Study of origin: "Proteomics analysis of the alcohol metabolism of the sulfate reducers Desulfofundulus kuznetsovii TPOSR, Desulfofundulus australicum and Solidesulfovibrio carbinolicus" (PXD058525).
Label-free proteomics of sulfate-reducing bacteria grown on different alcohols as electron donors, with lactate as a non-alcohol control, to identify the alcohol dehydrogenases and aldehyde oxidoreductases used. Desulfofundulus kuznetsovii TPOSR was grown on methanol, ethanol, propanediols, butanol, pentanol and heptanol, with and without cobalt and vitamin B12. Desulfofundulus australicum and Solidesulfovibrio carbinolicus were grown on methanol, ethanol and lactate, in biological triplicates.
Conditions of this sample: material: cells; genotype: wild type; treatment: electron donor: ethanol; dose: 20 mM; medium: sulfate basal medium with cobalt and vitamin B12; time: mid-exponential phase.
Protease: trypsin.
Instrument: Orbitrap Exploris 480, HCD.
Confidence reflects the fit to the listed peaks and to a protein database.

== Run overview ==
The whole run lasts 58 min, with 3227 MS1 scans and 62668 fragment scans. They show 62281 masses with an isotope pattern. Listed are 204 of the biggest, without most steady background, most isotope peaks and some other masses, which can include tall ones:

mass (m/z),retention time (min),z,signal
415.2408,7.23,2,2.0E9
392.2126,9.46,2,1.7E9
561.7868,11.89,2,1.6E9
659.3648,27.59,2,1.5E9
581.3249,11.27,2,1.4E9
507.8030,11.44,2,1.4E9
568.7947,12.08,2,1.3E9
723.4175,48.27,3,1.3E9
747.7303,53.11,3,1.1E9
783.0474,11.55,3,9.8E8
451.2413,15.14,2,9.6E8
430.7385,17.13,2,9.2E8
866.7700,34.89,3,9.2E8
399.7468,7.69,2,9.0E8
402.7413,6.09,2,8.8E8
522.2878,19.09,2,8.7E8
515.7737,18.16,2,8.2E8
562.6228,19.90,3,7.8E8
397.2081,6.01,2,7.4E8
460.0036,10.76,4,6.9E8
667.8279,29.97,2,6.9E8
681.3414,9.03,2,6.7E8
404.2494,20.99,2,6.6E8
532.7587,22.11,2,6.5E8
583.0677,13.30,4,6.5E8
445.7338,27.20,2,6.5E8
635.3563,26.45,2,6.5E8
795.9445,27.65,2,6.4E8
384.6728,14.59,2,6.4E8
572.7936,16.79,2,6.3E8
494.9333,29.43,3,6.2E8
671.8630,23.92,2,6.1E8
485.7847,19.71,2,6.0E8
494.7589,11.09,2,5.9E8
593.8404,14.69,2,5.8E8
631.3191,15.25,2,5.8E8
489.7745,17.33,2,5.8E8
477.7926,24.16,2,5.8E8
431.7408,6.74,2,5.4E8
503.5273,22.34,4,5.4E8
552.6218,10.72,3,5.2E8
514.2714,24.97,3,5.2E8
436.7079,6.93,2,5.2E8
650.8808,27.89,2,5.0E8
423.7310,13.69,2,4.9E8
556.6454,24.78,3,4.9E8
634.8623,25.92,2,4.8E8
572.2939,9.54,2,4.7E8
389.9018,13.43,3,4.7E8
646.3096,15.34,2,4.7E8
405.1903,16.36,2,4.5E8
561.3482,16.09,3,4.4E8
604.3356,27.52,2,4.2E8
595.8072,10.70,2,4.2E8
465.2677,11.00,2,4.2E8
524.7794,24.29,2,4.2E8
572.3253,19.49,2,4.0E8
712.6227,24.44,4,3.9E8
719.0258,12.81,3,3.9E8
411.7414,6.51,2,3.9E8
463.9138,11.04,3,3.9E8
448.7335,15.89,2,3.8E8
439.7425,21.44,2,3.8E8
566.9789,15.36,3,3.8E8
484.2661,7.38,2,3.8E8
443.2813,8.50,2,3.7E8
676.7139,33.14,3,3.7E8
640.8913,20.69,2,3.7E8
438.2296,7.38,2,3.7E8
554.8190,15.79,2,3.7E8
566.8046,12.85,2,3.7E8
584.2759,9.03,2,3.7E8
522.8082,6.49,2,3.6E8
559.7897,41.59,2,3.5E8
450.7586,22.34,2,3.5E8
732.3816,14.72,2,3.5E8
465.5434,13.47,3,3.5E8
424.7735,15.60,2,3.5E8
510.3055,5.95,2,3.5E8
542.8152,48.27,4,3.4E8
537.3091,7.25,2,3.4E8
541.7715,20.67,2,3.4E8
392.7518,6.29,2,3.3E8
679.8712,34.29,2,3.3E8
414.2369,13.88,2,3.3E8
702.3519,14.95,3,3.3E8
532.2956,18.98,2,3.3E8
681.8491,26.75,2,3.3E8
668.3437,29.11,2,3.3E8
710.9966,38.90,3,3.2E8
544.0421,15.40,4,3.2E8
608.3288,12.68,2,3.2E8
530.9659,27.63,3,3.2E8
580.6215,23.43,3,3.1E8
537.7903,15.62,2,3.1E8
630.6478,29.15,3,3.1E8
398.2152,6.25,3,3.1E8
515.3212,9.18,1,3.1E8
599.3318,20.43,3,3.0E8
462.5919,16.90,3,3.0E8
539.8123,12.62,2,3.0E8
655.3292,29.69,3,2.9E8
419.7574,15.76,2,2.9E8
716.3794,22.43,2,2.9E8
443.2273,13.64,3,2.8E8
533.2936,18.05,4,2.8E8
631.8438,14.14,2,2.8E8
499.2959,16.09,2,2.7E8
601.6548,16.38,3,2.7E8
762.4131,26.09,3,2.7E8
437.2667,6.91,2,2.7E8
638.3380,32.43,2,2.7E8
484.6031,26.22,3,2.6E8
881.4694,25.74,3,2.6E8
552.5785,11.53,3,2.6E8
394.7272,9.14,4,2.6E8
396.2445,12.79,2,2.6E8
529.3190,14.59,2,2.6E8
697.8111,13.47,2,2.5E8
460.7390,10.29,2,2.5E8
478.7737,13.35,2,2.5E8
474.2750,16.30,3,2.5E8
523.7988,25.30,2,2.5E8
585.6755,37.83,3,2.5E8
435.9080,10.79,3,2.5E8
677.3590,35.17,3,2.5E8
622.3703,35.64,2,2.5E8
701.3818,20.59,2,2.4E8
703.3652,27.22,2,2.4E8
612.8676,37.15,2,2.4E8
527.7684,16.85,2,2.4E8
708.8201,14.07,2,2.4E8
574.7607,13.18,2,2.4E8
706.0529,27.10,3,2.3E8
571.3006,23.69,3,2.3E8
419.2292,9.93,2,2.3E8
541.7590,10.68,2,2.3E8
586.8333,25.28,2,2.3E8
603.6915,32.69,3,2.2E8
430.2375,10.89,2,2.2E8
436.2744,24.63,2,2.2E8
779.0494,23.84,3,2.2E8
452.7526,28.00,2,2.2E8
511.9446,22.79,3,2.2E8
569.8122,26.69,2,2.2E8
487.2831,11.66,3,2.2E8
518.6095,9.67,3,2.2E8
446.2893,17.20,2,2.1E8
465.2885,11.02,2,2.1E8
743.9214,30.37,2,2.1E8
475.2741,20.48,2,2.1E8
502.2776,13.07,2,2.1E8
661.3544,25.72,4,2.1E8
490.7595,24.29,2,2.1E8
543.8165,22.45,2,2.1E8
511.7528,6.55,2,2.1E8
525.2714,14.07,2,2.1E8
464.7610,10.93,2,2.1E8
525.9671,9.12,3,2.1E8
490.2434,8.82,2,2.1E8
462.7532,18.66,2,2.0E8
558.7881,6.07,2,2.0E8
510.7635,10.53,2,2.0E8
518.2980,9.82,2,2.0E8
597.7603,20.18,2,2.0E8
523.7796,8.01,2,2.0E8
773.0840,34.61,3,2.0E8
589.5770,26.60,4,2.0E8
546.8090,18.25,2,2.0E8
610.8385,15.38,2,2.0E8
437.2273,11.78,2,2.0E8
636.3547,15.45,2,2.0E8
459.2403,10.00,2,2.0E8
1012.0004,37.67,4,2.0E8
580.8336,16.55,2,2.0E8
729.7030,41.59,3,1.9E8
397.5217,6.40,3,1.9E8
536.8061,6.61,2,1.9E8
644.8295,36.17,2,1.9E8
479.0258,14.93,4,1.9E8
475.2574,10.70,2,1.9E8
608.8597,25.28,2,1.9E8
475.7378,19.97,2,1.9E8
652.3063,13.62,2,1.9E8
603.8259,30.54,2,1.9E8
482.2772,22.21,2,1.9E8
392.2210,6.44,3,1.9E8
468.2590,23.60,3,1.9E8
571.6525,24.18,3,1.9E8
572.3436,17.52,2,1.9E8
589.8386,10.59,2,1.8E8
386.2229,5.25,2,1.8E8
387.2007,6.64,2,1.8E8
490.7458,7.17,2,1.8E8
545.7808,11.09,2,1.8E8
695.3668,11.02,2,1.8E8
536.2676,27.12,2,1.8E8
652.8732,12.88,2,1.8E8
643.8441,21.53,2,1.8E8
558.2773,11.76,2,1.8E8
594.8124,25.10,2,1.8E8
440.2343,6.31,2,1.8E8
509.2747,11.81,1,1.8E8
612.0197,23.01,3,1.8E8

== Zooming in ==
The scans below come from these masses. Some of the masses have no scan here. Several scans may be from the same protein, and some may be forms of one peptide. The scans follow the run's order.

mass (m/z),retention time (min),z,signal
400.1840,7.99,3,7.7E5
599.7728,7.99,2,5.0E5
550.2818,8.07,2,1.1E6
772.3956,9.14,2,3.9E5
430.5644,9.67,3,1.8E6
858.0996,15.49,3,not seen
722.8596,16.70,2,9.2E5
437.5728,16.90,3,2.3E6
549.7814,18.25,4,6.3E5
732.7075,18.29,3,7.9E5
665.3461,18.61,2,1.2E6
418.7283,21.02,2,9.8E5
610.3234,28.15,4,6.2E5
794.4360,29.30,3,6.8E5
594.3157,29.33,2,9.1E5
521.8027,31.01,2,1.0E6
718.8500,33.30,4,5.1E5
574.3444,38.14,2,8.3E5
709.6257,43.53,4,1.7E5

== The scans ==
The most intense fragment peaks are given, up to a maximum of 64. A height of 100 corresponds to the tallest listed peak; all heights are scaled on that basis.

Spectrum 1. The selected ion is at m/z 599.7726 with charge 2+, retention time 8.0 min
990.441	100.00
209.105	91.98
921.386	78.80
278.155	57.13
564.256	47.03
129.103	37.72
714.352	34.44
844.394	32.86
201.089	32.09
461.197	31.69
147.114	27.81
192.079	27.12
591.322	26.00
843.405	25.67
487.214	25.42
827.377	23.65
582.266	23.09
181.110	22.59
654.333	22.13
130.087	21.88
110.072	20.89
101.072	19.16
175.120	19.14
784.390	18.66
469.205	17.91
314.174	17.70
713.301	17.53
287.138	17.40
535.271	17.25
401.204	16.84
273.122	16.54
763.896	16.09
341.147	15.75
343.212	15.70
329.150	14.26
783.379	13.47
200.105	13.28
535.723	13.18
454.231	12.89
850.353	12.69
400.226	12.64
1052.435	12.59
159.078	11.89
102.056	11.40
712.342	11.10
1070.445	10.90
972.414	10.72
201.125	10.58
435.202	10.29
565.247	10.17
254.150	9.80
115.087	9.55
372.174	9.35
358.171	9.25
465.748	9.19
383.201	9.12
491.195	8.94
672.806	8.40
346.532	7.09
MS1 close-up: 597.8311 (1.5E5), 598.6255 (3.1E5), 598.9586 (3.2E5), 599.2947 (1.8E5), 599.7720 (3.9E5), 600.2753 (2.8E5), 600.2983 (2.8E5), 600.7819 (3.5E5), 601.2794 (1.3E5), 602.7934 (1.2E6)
Candidates:
  AHYDRYDMK: almost certain
From: Formate dehydrogenase-N subunit alpha (fdnG, A0A4P6HN14, Solidesulfovibrio carbinolicus)
Fragment assignments: H immonium 110.072 | y(1)-18 129.103 | y(1)-17 130.087 | y(1) 147.114 | a(2) 181.110 | b(2) 209.105 | y(2) 278.155 | b(3) 372.174 | int(YDR) 435.202 | b(7)^2+ 461.197 | y(7)-17^2+ 487.214 | y(8)^2+ 564.256 | y(5) 712.342 | y(6) 827.377 | b(7) 921.386 | y(7)-18 972.414 | y(7) 990.441 | b(8) 1052.435
Probable second peptide in the scan: SGQARVEDPAEGGEHVR (3+), giving y(1) 175.120 | b(3) 273.122 | y(6) 654.333 | y(7) 783.379 | b(8) 843.405

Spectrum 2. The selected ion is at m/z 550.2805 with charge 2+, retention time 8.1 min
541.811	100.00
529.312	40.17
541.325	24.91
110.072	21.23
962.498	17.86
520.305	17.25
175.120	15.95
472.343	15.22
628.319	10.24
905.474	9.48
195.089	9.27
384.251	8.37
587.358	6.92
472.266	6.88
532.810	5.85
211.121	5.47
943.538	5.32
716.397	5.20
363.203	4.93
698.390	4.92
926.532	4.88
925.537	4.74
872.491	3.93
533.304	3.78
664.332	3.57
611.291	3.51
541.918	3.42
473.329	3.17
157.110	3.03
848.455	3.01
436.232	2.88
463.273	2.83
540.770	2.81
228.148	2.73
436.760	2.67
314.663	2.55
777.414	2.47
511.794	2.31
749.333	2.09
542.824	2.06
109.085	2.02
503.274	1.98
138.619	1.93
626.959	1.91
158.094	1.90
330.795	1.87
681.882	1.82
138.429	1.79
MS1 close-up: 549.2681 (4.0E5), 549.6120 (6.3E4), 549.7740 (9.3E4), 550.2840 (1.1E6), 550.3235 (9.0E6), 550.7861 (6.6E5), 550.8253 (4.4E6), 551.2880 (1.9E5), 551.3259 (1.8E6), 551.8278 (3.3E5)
Candidates:
  HGGALSVDSTR: almost certain
From: histidine kinase (C3Y92_09655, A0A4P6HJT2, Solidesulfovibrio carbinolicus)
Fragment assignments: H immonium 110.072 | y(1)-18 157.110 | y(1)-17 158.094 | y(1) 175.120 | b(2) 195.089 | y(3) 363.203 | b(5) 436.232 | y(6) 664.332 | y(7) 777.414 | y(8) 848.455 | y(9) 905.474 | y(10) 962.498
Probable second peptide in the scan: ARREDILAR (2+), giving b(2) 228.148 | b(3) 384.251 | y(5) 587.358 | b(5) 628.319 | y(6) 716.397

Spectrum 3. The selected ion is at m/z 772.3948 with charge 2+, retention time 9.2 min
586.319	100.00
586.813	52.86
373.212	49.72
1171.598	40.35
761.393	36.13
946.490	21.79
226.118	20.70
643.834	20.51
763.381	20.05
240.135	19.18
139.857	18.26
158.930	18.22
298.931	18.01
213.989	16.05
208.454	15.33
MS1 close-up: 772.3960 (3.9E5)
Candidates:
  ASVDPQGKPYQPEK: highly likely
From: Formate dehydrogenase-N subunit alpha (fdnG, A0A4P6HN14, Solidesulfovibrio carbinolicus)
Fragment assignments: b(3)-18 240.135 | y(3) 373.212 | y(10)^2+ 586.319 | y(11)^2+ 643.834 | y(6) 761.393 | p-18^2+ 763.381 | y(8) 946.490 | y(10) 1171.598

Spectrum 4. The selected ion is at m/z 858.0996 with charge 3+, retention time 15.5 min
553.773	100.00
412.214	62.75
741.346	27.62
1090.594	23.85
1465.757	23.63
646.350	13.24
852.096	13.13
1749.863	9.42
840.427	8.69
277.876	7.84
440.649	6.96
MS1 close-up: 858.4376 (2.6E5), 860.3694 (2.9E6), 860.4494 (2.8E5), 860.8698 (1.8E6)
Candidates:
  VAALARPAAPGDYPDPADHPERER via the M+1 peak: about even
From: AlgX/AlgJ SGNH hydrolase-like domain-containing protein (C3Y92_16205, A0A4P6I419, Solidesulfovibrio carbinolicus), if the peptide is right
Fragment assignments: y(6)^2+ 412.214 | y(9)^2+ 553.773 | y(12)^2+ 741.346 | p-17^3+ 852.096 | b(15) 1465.757

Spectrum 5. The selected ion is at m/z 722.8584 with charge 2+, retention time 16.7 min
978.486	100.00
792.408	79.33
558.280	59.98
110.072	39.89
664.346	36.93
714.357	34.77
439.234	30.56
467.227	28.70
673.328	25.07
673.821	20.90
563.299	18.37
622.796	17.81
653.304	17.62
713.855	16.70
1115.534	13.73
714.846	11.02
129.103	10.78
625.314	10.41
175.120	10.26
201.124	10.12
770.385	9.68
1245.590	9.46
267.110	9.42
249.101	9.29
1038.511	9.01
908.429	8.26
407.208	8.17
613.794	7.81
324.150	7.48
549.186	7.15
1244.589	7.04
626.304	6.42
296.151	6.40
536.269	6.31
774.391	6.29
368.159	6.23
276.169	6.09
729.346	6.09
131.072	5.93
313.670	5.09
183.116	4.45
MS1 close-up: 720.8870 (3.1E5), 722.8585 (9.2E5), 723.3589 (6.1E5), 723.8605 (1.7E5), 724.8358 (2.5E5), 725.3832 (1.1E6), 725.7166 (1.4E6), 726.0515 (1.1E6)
Candidates:
  VTEHWQTGVMTR: almost certain
From: Formate dehydrogenase-N subunit alpha (fdnG, A0A4P6HN14, Solidesulfovibrio carbinolicus)
Fragment assignments: H immonium 110.072 | y(1) 175.120 | b(2)-18 183.116 | b(2) 201.124 | int(EH-18) 249.101 | int(EH) 267.110 | y(2) 276.169 | int(HW-28) 296.151 | int(HW) 324.150 | int(TEH) 368.159 | y(3) 407.208 | a(4) 439.234 | b(4) 467.227 | y(9)^2+ 558.280 | y(5) 563.299 | y(10)-18^2+ 613.794 | y(10)^2+ 622.796 | a(5) 625.314 | b(5) 653.304 | y(6) 664.346 | y(11)^2+ 673.328 | p-18^2+ 713.855 | y(7)-18 774.391 | y(7) 792.408 | y(8) 978.486 | b(9) 1038.511 | y(9) 1115.534 | y(10) 1244.589 | y(10) isotope 1245.590

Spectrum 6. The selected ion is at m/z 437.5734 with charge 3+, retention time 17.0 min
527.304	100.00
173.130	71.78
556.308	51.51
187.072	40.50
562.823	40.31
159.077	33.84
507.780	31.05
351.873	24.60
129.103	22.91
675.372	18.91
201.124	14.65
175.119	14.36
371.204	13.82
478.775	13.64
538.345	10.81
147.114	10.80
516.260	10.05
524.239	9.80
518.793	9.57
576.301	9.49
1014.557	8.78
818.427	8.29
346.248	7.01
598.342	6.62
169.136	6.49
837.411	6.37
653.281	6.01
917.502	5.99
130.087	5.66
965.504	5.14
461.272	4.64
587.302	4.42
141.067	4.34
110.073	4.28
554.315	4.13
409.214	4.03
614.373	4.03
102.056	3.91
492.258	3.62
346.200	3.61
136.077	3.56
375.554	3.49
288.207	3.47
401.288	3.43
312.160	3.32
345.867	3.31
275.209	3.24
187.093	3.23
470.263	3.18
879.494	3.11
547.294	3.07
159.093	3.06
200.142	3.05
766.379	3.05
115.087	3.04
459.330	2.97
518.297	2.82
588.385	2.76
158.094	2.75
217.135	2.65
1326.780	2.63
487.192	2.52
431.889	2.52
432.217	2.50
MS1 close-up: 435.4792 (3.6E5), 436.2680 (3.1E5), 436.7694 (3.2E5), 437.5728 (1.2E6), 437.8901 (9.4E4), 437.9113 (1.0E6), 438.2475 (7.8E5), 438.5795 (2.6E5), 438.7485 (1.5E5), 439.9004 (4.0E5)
Candidates:
  DAAPFRDHLIR: almost certain
From: AlgX/AlgJ SGNH hydrolase-like domain-containing protein (C3Y92_16205, A0A4P6I419, Solidesulfovibrio carbinolicus)
Fragment assignments: H immonium 110.073 | y(1)-17 158.094 | a(2) 159.077 | y(1) 175.119 | b(2) 187.072 | y(2) 288.207 | y(8)^3+ 351.873 | y(9)^3+ 375.554 | y(3) 401.288 | y(7)-17^2+ 470.263 | y(7)^2+ 478.775 | int(PFRD) 516.260 | y(8)-18^2+ 518.297 | y(8)-17^2+ 518.793 | y(8)^2+ 527.304 | y(4) 538.345 | y(9)-17^2+ 554.315 | y(9)^2+ 562.823 | y(10)^2+ 598.342
Probable second peptide in the scan: SLPPVDDELAKK (3+), giving y(1) 147.114 | b(2) 201.124 | y(2) 275.209 | y(3) 346.248 | y(4) 459.330 | y(7) 818.427 | y(8) 917.502 | y(9) 1014.557

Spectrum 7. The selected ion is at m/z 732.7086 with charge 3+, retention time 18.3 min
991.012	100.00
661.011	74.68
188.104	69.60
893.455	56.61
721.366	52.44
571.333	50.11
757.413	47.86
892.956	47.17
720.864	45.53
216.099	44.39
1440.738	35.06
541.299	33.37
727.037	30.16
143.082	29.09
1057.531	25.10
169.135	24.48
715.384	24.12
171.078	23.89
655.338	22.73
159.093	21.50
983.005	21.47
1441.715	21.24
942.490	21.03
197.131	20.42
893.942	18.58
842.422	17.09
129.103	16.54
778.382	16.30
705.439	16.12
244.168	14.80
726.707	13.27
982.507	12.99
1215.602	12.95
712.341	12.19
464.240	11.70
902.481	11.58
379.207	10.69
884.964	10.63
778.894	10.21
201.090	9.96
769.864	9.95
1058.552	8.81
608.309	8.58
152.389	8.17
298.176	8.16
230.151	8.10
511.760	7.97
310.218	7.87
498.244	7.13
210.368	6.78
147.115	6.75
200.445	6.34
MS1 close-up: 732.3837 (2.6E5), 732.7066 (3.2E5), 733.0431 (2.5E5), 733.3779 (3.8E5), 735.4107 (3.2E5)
Candidates:
  NTPVTKDPQSANWWGNRPK: almost certain
From: Formate dehydrogenase-N subunit alpha (fdnG, A0A4P6HN14, Solidesulfovibrio carbinolicus)
Fragment assignments: y(1)-18 129.103 | y(1) 147.115 | W immonium 159.093 | int(PV-28) 169.135 | a(2) 188.104 | int(PV) 197.131 | b(2) 216.099 | int(TK) 230.151 | y(2) 244.168 | int(TPV) 298.176 | y(6)^2+ 379.207 | int(PVTKD) 541.299 | y(5) 571.333 | y(10)^2+ 608.309 | y(17)^3+ 661.011 | y(12)-17^2+ 712.341 | y(12)^2+ 720.864 | y(12)^2+ isotope 721.366 | p-18^3+ 726.707 | p-17^3+ 727.037 | y(6) 757.413 | y(13)-17^2+ 769.864 | y(13)^2+ 778.382 | y(14)^2+ 842.422 | y(15)^2+ 892.956 | y(15)^2+ isotope 893.455 | y(16)^2+ 942.490 | y(17)-17^2+ 982.507 | y(17)-17^2+ isotope 983.005 | y(17)^2+ 991.012 | y(8) 1057.531 | y(10) 1215.602 | y(12) 1440.738

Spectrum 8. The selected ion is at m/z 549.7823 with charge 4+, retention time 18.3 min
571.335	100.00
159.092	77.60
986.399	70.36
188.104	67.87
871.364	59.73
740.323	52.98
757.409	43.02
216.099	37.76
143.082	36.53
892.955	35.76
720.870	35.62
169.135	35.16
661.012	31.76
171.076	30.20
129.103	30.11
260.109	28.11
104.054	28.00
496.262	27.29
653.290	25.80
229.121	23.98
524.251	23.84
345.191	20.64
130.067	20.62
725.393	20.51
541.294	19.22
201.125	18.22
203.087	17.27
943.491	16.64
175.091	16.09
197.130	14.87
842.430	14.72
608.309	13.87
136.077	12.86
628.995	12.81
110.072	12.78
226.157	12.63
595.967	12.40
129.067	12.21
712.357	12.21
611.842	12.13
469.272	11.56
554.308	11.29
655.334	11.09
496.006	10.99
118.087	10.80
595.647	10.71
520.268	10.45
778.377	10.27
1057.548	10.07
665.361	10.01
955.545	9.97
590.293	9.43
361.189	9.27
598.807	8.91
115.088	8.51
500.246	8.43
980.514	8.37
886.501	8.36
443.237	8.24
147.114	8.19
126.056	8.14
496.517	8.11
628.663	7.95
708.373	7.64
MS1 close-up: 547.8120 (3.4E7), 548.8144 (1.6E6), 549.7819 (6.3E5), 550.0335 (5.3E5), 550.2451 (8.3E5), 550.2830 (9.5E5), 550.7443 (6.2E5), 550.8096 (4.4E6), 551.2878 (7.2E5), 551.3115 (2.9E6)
The same neutral mass as scan 7, in a different charge state and at about the same time. Recurring here: scan 7's y(6), y(8), y(10)^2+, y(12)^2+, y(13)^2+, y(14)^2+, y(15)^2+ and y(17)^3+.
Candidates:
  NTPVTKDPQSANWWGNRPK: almost certain
From: Formate dehydrogenase-N subunit alpha (fdnG, A0A4P6HN14, Solidesulfovibrio carbinolicus)
Fragment assignments: y(1)-18 129.103 | y(1) 147.114 | W immonium 159.092 | a(2) 188.104 | b(2) 216.099 | y(2)-18 226.157 | y(17)^4+ 496.006 | y(5)-17 554.308 | y(5) 571.335 | y(15)^3+ 595.647 | y(10)^2+ 608.309 | y(16)^3+ 628.663 | y(16)^3+ isotope 628.995 | y(17)^3+ 661.012 | y(12)-17^2+ 712.357 | y(12)^2+ 720.870 | y(6) 757.409 | y(13)^2+ 778.377 | y(14)^2+ 842.430 | y(15)^2+ 892.955 | y(7) 943.491 | y(8) 1057.548
Probable second peptide in the scan: IDMSEYGER (2+), giving b(2) 229.121 | y(3) 361.189 | y(4) 524.251 | y(5) 653.290 | y(6) 740.323 | y(7) 871.364 | y(8) 986.399

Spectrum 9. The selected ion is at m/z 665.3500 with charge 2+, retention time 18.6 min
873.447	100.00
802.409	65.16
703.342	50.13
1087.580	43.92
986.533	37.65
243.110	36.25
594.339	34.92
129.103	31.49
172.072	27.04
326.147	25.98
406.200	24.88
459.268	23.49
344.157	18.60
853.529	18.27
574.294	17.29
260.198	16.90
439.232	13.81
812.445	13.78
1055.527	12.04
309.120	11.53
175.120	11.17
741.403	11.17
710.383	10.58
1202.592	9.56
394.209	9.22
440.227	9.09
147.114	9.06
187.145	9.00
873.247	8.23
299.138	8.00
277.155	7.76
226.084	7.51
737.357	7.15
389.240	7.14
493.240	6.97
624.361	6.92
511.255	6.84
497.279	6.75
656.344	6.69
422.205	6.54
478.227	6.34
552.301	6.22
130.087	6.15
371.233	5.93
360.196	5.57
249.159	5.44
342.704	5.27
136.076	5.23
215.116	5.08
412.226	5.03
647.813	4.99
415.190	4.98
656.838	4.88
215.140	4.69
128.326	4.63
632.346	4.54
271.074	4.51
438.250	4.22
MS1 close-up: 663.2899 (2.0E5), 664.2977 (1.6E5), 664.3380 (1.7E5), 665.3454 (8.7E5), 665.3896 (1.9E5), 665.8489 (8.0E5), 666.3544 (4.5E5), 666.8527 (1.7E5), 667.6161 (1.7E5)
Candidates:
  NGATLAVEDVNAR: highly likely
From: Amino acid ABC transporter substrate-binding protein (C3Y92_00470, A0A4P6HFC0, Solidesulfovibrio carbinolicus)
Fragment assignments: b(2) 172.072 | y(1) 175.120 | int(TL-28) 187.145 | a(3) 215.116 | int(TL) 215.140 | b(3)-17 226.084 | b(3) 243.110 | b(4)-18 326.147 | b(4) 344.157 | y(3) 360.196 | b(5)-18 439.232 | y(4) 459.268 | b(6)-17 511.255 | y(5) 574.294 | p-18^2+ 656.344 | p-17^2+ 656.838 | y(6) 703.342 | y(7) 802.409 | y(8) 873.447 | y(9) 986.533 | y(10) 1087.580
Probable second peptide in the scan: KFNEAFPPGPAR (2+), giving y(6) 594.339 | y(7) 741.403 | y(8) 812.445 | y(10) 1055.527

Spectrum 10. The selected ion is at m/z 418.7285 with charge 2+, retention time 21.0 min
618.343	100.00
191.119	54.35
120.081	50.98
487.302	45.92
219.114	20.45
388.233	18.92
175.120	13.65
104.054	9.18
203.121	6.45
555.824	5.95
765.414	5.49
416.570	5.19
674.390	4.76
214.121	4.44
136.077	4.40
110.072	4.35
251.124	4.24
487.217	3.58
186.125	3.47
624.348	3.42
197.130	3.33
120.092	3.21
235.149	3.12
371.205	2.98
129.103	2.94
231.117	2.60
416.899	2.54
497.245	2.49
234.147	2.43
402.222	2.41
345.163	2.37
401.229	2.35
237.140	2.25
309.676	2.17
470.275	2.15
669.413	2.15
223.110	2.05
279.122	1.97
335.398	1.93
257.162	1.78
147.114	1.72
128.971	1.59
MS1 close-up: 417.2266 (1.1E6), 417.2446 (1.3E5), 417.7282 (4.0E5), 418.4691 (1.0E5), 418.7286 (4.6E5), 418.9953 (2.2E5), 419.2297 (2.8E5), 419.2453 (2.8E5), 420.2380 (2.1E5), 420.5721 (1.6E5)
Candidates:
  AFMVNVR: almost certain
From: Formate dehydrogenase-N subunit alpha (fdnG, A0A4P6HN14, Solidesulfovibrio carbinolicus)
Fragment assignments: M immonium 104.054 | F immonium 120.081 | y(1) 175.120 | int(VN-28) 186.125 | a(2) 191.119 | int(MV-28) 203.121 | int(VN) 214.121 | b(2) 219.114 | int(MV) 231.117 | y(2)-17 257.162 | y(5)^2+ 309.676 | int(MVN) 345.163 | y(3)-17 371.205 | y(3) 388.233 | y(4)-17 470.275 | y(4) 487.302 | y(5) 618.343 | y(6) 765.414

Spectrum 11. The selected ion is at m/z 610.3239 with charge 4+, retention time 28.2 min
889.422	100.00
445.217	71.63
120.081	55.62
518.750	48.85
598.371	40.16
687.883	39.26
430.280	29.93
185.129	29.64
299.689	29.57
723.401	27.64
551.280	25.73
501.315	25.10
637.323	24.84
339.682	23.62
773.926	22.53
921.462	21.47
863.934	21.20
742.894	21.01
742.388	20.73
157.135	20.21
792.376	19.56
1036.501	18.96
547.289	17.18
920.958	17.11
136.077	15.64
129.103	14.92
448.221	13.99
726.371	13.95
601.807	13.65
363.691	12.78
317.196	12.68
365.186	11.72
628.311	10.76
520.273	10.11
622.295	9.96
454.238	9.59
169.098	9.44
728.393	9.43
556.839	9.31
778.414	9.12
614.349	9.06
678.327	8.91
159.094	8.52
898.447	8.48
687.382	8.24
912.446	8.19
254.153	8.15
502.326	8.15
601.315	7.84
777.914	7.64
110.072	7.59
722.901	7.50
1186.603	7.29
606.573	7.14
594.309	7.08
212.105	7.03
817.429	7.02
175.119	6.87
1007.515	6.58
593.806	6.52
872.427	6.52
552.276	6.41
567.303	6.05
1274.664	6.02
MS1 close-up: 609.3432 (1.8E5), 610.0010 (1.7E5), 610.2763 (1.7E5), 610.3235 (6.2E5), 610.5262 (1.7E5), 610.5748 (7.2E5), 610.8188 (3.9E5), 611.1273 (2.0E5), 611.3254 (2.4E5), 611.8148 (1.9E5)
Candidates:
  LLGREFGEHFSPLAGDNPALAAR: almost certain
From: histidine kinase (C3Y92_09655, A0A4P6HJT2, Solidesulfovibrio carbinolicus)
Fragment assignments: H immonium 110.072 | F immonium 120.081 | y(1) 175.119 | y(6)^2+ 299.689 | y(3) 317.196 | y(4) 430.280 | y(5) 501.315 | b(9)^2+ 520.273 | b(10)^2+ 593.806 | b(10)^2+ isotope 594.309 | y(6) 598.371 | b(11)-18^2+ 628.311 | b(11)^2+ 637.323 | b(13)^2+ 742.388 | b(13)^2+ isotope 742.894 | b(14)^2+ 777.914 | b(14)^2+ isotope 778.414 | b(16)^2+ 863.934 | b(17)-17^2+ 912.446 | b(17)^2+ 920.958 | b(17)^2+ isotope 921.462 | b(10) 1186.603
Probable second peptide in the scan: ALFPNMVGESR (2+), giving b(2) 185.129 | y(4) 448.221 | y(5) 547.289 | y(6) 678.327 | y(7) 792.376 | y(8) 889.422

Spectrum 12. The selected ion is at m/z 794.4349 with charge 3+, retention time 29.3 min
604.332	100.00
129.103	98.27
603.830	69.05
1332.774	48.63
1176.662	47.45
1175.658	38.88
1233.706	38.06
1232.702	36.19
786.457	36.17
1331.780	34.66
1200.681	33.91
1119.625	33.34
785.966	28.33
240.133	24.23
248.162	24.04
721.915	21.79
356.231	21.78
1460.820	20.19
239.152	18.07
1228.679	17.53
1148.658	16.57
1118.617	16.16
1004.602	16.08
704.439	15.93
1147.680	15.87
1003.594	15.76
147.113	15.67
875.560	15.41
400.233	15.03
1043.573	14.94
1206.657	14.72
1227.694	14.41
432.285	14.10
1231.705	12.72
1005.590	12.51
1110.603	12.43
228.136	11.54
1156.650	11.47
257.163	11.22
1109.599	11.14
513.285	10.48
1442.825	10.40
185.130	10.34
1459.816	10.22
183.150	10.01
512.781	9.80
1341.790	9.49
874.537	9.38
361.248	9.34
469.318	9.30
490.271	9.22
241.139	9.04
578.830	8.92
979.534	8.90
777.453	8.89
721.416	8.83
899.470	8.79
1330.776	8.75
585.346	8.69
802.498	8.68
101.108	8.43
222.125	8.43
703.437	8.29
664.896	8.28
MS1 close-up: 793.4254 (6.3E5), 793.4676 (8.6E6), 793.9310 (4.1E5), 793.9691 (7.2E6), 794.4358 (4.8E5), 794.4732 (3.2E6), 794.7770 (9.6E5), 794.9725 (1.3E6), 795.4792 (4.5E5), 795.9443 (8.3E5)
Candidates:
  LAVENRPQAPVPPLAEALDAPGR: highly likely
From: AlgX/AlgJ SGNH hydrolase-like domain-containing protein (C3Y92_16205, A0A4P6I419, Solidesulfovibrio carbinolicus)
Fragment assignments: b(2) 185.130 | y(4) 400.233 | b(9)^2+ 490.271 | y(12)^2+ 603.830 | y(12)^2+ isotope 604.332 | b(15)^2+ 777.453 | y(9) 899.470 | b(9) 979.534 | y(11) 1109.599 | y(11) isotope 1110.603 | b(11) 1175.658 | b(11) isotope 1176.662 | y(12) 1206.657
Probable second peptide in the scan: KQVLDEAVSALALTK (2+), giving y(1) 147.113 | y(2) 248.162 | b(2) 257.163 | b(3) 356.231 | y(3) 361.248 | y(4) 432.285 | b(4) 469.318 | y(7) 703.437

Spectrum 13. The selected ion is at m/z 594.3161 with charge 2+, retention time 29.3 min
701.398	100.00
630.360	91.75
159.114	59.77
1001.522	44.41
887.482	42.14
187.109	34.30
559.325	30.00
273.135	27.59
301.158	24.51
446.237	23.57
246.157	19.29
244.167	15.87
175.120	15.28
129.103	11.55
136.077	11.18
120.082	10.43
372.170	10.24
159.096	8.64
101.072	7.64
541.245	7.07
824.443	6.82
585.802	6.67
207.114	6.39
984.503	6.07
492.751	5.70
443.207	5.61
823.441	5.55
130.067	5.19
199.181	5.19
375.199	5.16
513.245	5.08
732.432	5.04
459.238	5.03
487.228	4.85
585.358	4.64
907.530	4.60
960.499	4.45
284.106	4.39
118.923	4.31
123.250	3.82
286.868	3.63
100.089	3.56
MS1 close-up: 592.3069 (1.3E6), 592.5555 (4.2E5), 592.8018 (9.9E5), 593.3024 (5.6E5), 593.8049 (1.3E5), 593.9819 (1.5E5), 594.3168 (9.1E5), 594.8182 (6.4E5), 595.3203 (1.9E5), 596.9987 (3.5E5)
Candidates:
  SVNWAAIAEAR: almost certain
From: Uncharacterized protein (C3Y92_20525, A0A4P6I6A1, Solidesulfovibrio carbinolicus)
Fragment assignments: a(2) 159.114 | y(1) 175.120 | b(2) 187.109 | y(2) 246.157 | int(NWA) 372.170 | y(3) 375.199 | int(NWAA) 443.207 | y(4) 446.237 | a(4) 459.238 | b(4) 487.228 | y(9)-17^2+ 492.751 | b(5)-17 541.245 | y(5) 559.325 | p-17^2+ 585.802 | y(6) 630.360 | y(7) 701.398 | y(8) 887.482 | y(9)-17 984.503 | y(9) 1001.522

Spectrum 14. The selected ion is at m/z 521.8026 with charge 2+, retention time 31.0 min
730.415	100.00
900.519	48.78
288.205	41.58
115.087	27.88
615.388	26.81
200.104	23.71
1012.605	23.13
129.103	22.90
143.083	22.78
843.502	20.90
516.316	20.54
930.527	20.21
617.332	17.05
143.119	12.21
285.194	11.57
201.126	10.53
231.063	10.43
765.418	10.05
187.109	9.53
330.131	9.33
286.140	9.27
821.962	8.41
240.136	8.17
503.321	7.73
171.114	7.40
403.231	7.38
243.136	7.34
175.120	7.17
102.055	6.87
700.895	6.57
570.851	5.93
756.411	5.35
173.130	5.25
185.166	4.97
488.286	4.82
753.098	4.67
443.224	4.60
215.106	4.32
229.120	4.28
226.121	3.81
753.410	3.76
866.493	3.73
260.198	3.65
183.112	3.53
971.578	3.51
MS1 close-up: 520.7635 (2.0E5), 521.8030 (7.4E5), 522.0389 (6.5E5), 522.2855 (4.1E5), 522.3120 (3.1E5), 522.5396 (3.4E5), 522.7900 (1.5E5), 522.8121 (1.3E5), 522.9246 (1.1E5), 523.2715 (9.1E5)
Candidates:
  AAGLDVLDLR: almost certain
From: AlgX/AlgJ SGNH hydrolase-like domain-containing protein (C3Y92_16205, A0A4P6I419, Solidesulfovibrio carbinolicus)
Fragment assignments: a(2) 115.087 | b(2) 143.083 | int(GL-28) 143.119 | int(GL) 171.114 | y(1) 175.120 | int(DV-28) 187.109 | b(3) 200.104 | int(LD-28) 201.126 | int(DV) 215.106 | int(LD) 229.120 | int(GLD) 286.140 | y(2) 288.205 | y(3) 403.231 | y(4) 516.316 | y(5) 615.388 | y(6) 730.415 | y(7) 843.502 | y(8) 900.519

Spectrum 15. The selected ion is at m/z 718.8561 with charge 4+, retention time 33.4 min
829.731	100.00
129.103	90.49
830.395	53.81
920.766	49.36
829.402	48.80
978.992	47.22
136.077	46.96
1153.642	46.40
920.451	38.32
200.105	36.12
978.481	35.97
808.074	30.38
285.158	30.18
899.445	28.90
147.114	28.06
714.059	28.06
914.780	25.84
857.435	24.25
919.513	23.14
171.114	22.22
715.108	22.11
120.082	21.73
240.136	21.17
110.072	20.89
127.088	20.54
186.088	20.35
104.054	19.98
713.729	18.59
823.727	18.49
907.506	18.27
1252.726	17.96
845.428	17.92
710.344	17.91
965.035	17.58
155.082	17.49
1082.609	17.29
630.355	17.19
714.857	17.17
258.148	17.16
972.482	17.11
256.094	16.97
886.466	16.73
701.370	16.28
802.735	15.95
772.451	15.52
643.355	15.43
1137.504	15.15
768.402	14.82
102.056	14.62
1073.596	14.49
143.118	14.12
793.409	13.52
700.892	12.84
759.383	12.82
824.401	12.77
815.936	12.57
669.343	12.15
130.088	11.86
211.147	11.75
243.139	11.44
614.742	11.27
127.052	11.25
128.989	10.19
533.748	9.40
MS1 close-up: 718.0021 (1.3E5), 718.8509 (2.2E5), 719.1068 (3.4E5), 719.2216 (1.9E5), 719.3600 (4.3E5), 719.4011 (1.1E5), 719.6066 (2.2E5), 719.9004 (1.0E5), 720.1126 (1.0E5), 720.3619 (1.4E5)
Candidates: no confident match

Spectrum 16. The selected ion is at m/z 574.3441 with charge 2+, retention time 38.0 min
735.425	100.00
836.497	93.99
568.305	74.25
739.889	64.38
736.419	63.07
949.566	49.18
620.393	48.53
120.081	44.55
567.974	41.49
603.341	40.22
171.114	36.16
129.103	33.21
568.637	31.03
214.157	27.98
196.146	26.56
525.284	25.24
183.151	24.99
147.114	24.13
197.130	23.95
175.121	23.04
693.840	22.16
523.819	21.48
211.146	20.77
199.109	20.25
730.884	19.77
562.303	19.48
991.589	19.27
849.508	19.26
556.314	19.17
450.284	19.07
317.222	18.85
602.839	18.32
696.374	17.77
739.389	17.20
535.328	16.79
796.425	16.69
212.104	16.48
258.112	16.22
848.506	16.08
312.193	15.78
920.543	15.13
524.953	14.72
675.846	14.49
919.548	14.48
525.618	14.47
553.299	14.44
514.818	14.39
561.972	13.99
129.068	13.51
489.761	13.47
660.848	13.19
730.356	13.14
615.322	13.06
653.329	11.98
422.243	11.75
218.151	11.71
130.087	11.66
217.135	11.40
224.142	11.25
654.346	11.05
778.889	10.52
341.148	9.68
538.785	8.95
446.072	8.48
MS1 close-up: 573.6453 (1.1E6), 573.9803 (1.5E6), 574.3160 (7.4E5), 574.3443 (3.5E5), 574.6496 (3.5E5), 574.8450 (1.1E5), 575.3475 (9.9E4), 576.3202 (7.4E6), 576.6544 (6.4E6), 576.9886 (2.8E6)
Candidates:
  TPLTSILGFAK: almost certain
From: histidine kinase (C3Y92_09655, A0A4P6HJT2, Solidesulfovibrio carbinolicus)
Fragment assignments: F immonium 120.081 | y(1)-18 129.103 | y(1)-17 130.087 | y(1) 147.114 | a(2) 171.114 | b(2) 199.109 | y(2) 218.151 | b(3) 312.193 | y(4) 422.243 | y(10)-18^2+ 514.818 | y(10)^2+ 523.819 | y(5) 535.328 | y(8) 836.497
Probable second peptide in the scan: FPNEAGLAAIDGLFKR (3+), giving y(1) 175.121 | y(3) 450.284 | y(5) 620.393 | y(6) 735.425 | y(7) 848.506 | y(8) 919.548

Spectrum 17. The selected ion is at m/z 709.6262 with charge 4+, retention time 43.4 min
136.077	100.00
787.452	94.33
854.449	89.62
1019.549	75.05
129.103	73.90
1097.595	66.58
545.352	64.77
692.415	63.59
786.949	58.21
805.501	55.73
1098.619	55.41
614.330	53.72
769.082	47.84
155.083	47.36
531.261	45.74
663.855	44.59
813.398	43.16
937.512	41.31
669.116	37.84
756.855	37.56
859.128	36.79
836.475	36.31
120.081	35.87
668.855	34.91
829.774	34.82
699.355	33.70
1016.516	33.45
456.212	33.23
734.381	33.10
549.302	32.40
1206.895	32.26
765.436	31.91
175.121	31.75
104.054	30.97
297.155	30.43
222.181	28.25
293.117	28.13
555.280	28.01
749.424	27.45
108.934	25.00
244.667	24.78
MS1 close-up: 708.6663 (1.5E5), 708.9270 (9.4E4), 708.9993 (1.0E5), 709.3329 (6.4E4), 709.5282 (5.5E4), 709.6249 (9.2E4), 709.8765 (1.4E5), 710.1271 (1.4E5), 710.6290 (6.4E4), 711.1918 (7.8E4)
Candidates:
  YPAQAPLGDSKPDGDIIYELFEKIR: highly likely
From: Formate dehydrogenase-N subunit alpha (fdnG, A0A4P6HN14, Solidesulfovibrio carbinolicus)
Fragment assignments: F immonium 120.081 | Y immonium 136.077 | y(1) 175.121 | int(YE) 293.117 | b(5) 531.261 | y(4) 545.352 | y(8)^2+ 549.302 | y(24)^4+ 668.855 | y(5) 692.415 | b(14)^2+ 699.355 | b(15)^2+ 756.855 | y(20)^3+ 769.082 | y(6) 805.501 | b(16)^2+ 813.398 | y(14)^2+ 854.449 | y(23)^3+ 859.128 | y(17)^2+ 1019.549 | y(8) 1097.595

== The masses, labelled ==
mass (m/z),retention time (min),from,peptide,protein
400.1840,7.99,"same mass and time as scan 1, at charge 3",AHYDRYDMK,fdnG
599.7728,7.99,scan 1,AHYDRYDMK,fdnG
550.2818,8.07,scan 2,HGGALSVDSTR,histidine kinase (A0A4P6HJT2)
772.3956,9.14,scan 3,ASVDPQGKPYQPEK,fdnG
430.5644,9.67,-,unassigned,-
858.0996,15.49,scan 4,VAALARPAAPGDYPDPADHPERER via the M+1 peak (uncertain),"AlgX/AlgJ SGNH hydrolase-like domain-containing protein (A0A4P6I419), if the peptide is right"
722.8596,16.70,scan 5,VTEHWQTGVMTR,fdnG
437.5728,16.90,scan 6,DAAPFRDHLIR,AlgX/AlgJ SGNH hydrolase-like domain-containing protein (A0A4P6I419)
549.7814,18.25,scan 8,NTPVTKDPQSANWWGNRPK,fdnG
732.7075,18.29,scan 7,NTPVTKDPQSANWWGNRPK,fdnG
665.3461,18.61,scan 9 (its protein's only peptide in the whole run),NGATLAVEDVNAR,Amino acid ABC transporter substrate-binding protein (A0A4P6HFC0) (rests on one peptide)
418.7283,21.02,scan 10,AFMVNVR,fdnG
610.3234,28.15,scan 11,LLGREFGEHFSPLAGDNPALAAR,histidine kinase (A0A4P6HJT2)
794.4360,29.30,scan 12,LAVENRPQAPVPPLAEALDAPGR,AlgX/AlgJ SGNH hydrolase-like domain-containing protein (A0A4P6I419)
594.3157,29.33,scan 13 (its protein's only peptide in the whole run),SVNWAAIAEAR,Uncharacterized protein (A0A4P6I6A1) (rests on one peptide)
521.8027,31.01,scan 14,AAGLDVLDLR,AlgX/AlgJ SGNH hydrolase-like domain-containing protein (A0A4P6I419)
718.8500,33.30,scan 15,unassigned,-
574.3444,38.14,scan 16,TPLTSILGFAK,histidine kinase (A0A4P6HJT2)
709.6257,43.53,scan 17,YPAQAPLGDSKPDGDIIYELFEKIR,fdnG

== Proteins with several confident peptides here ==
- Scans 1, 3, 5, 7, 8, 10 and 17: 6 peptides of Formate dehydrogenase-N subunit alpha (fdnG, A0A4P6HN14, Solidesulfovibrio carbinolicus). These scans cover residues 153-161, 272-290, 419-443, 568-581, 684-695 and 796-802 of its 804 residues.
- Scans 2, 11 and 16: 3 peptides of histidine kinase (C3Y92_09655, A0A4P6HJT2, Solidesulfovibrio carbinolicus). These scans cover residues 23-33 and 535-568 of its 774 residues.
- Scans 6, 12 and 14: 3 peptides of AlgX/AlgJ SGNH hydrolase-like domain-containing protein (C3Y92_16205, A0A4P6I419, Solidesulfovibrio carbinolicus). These scans cover residues 33-55, 66-76 and 183-192 of its 373 residues. Scan 4 may belong here too.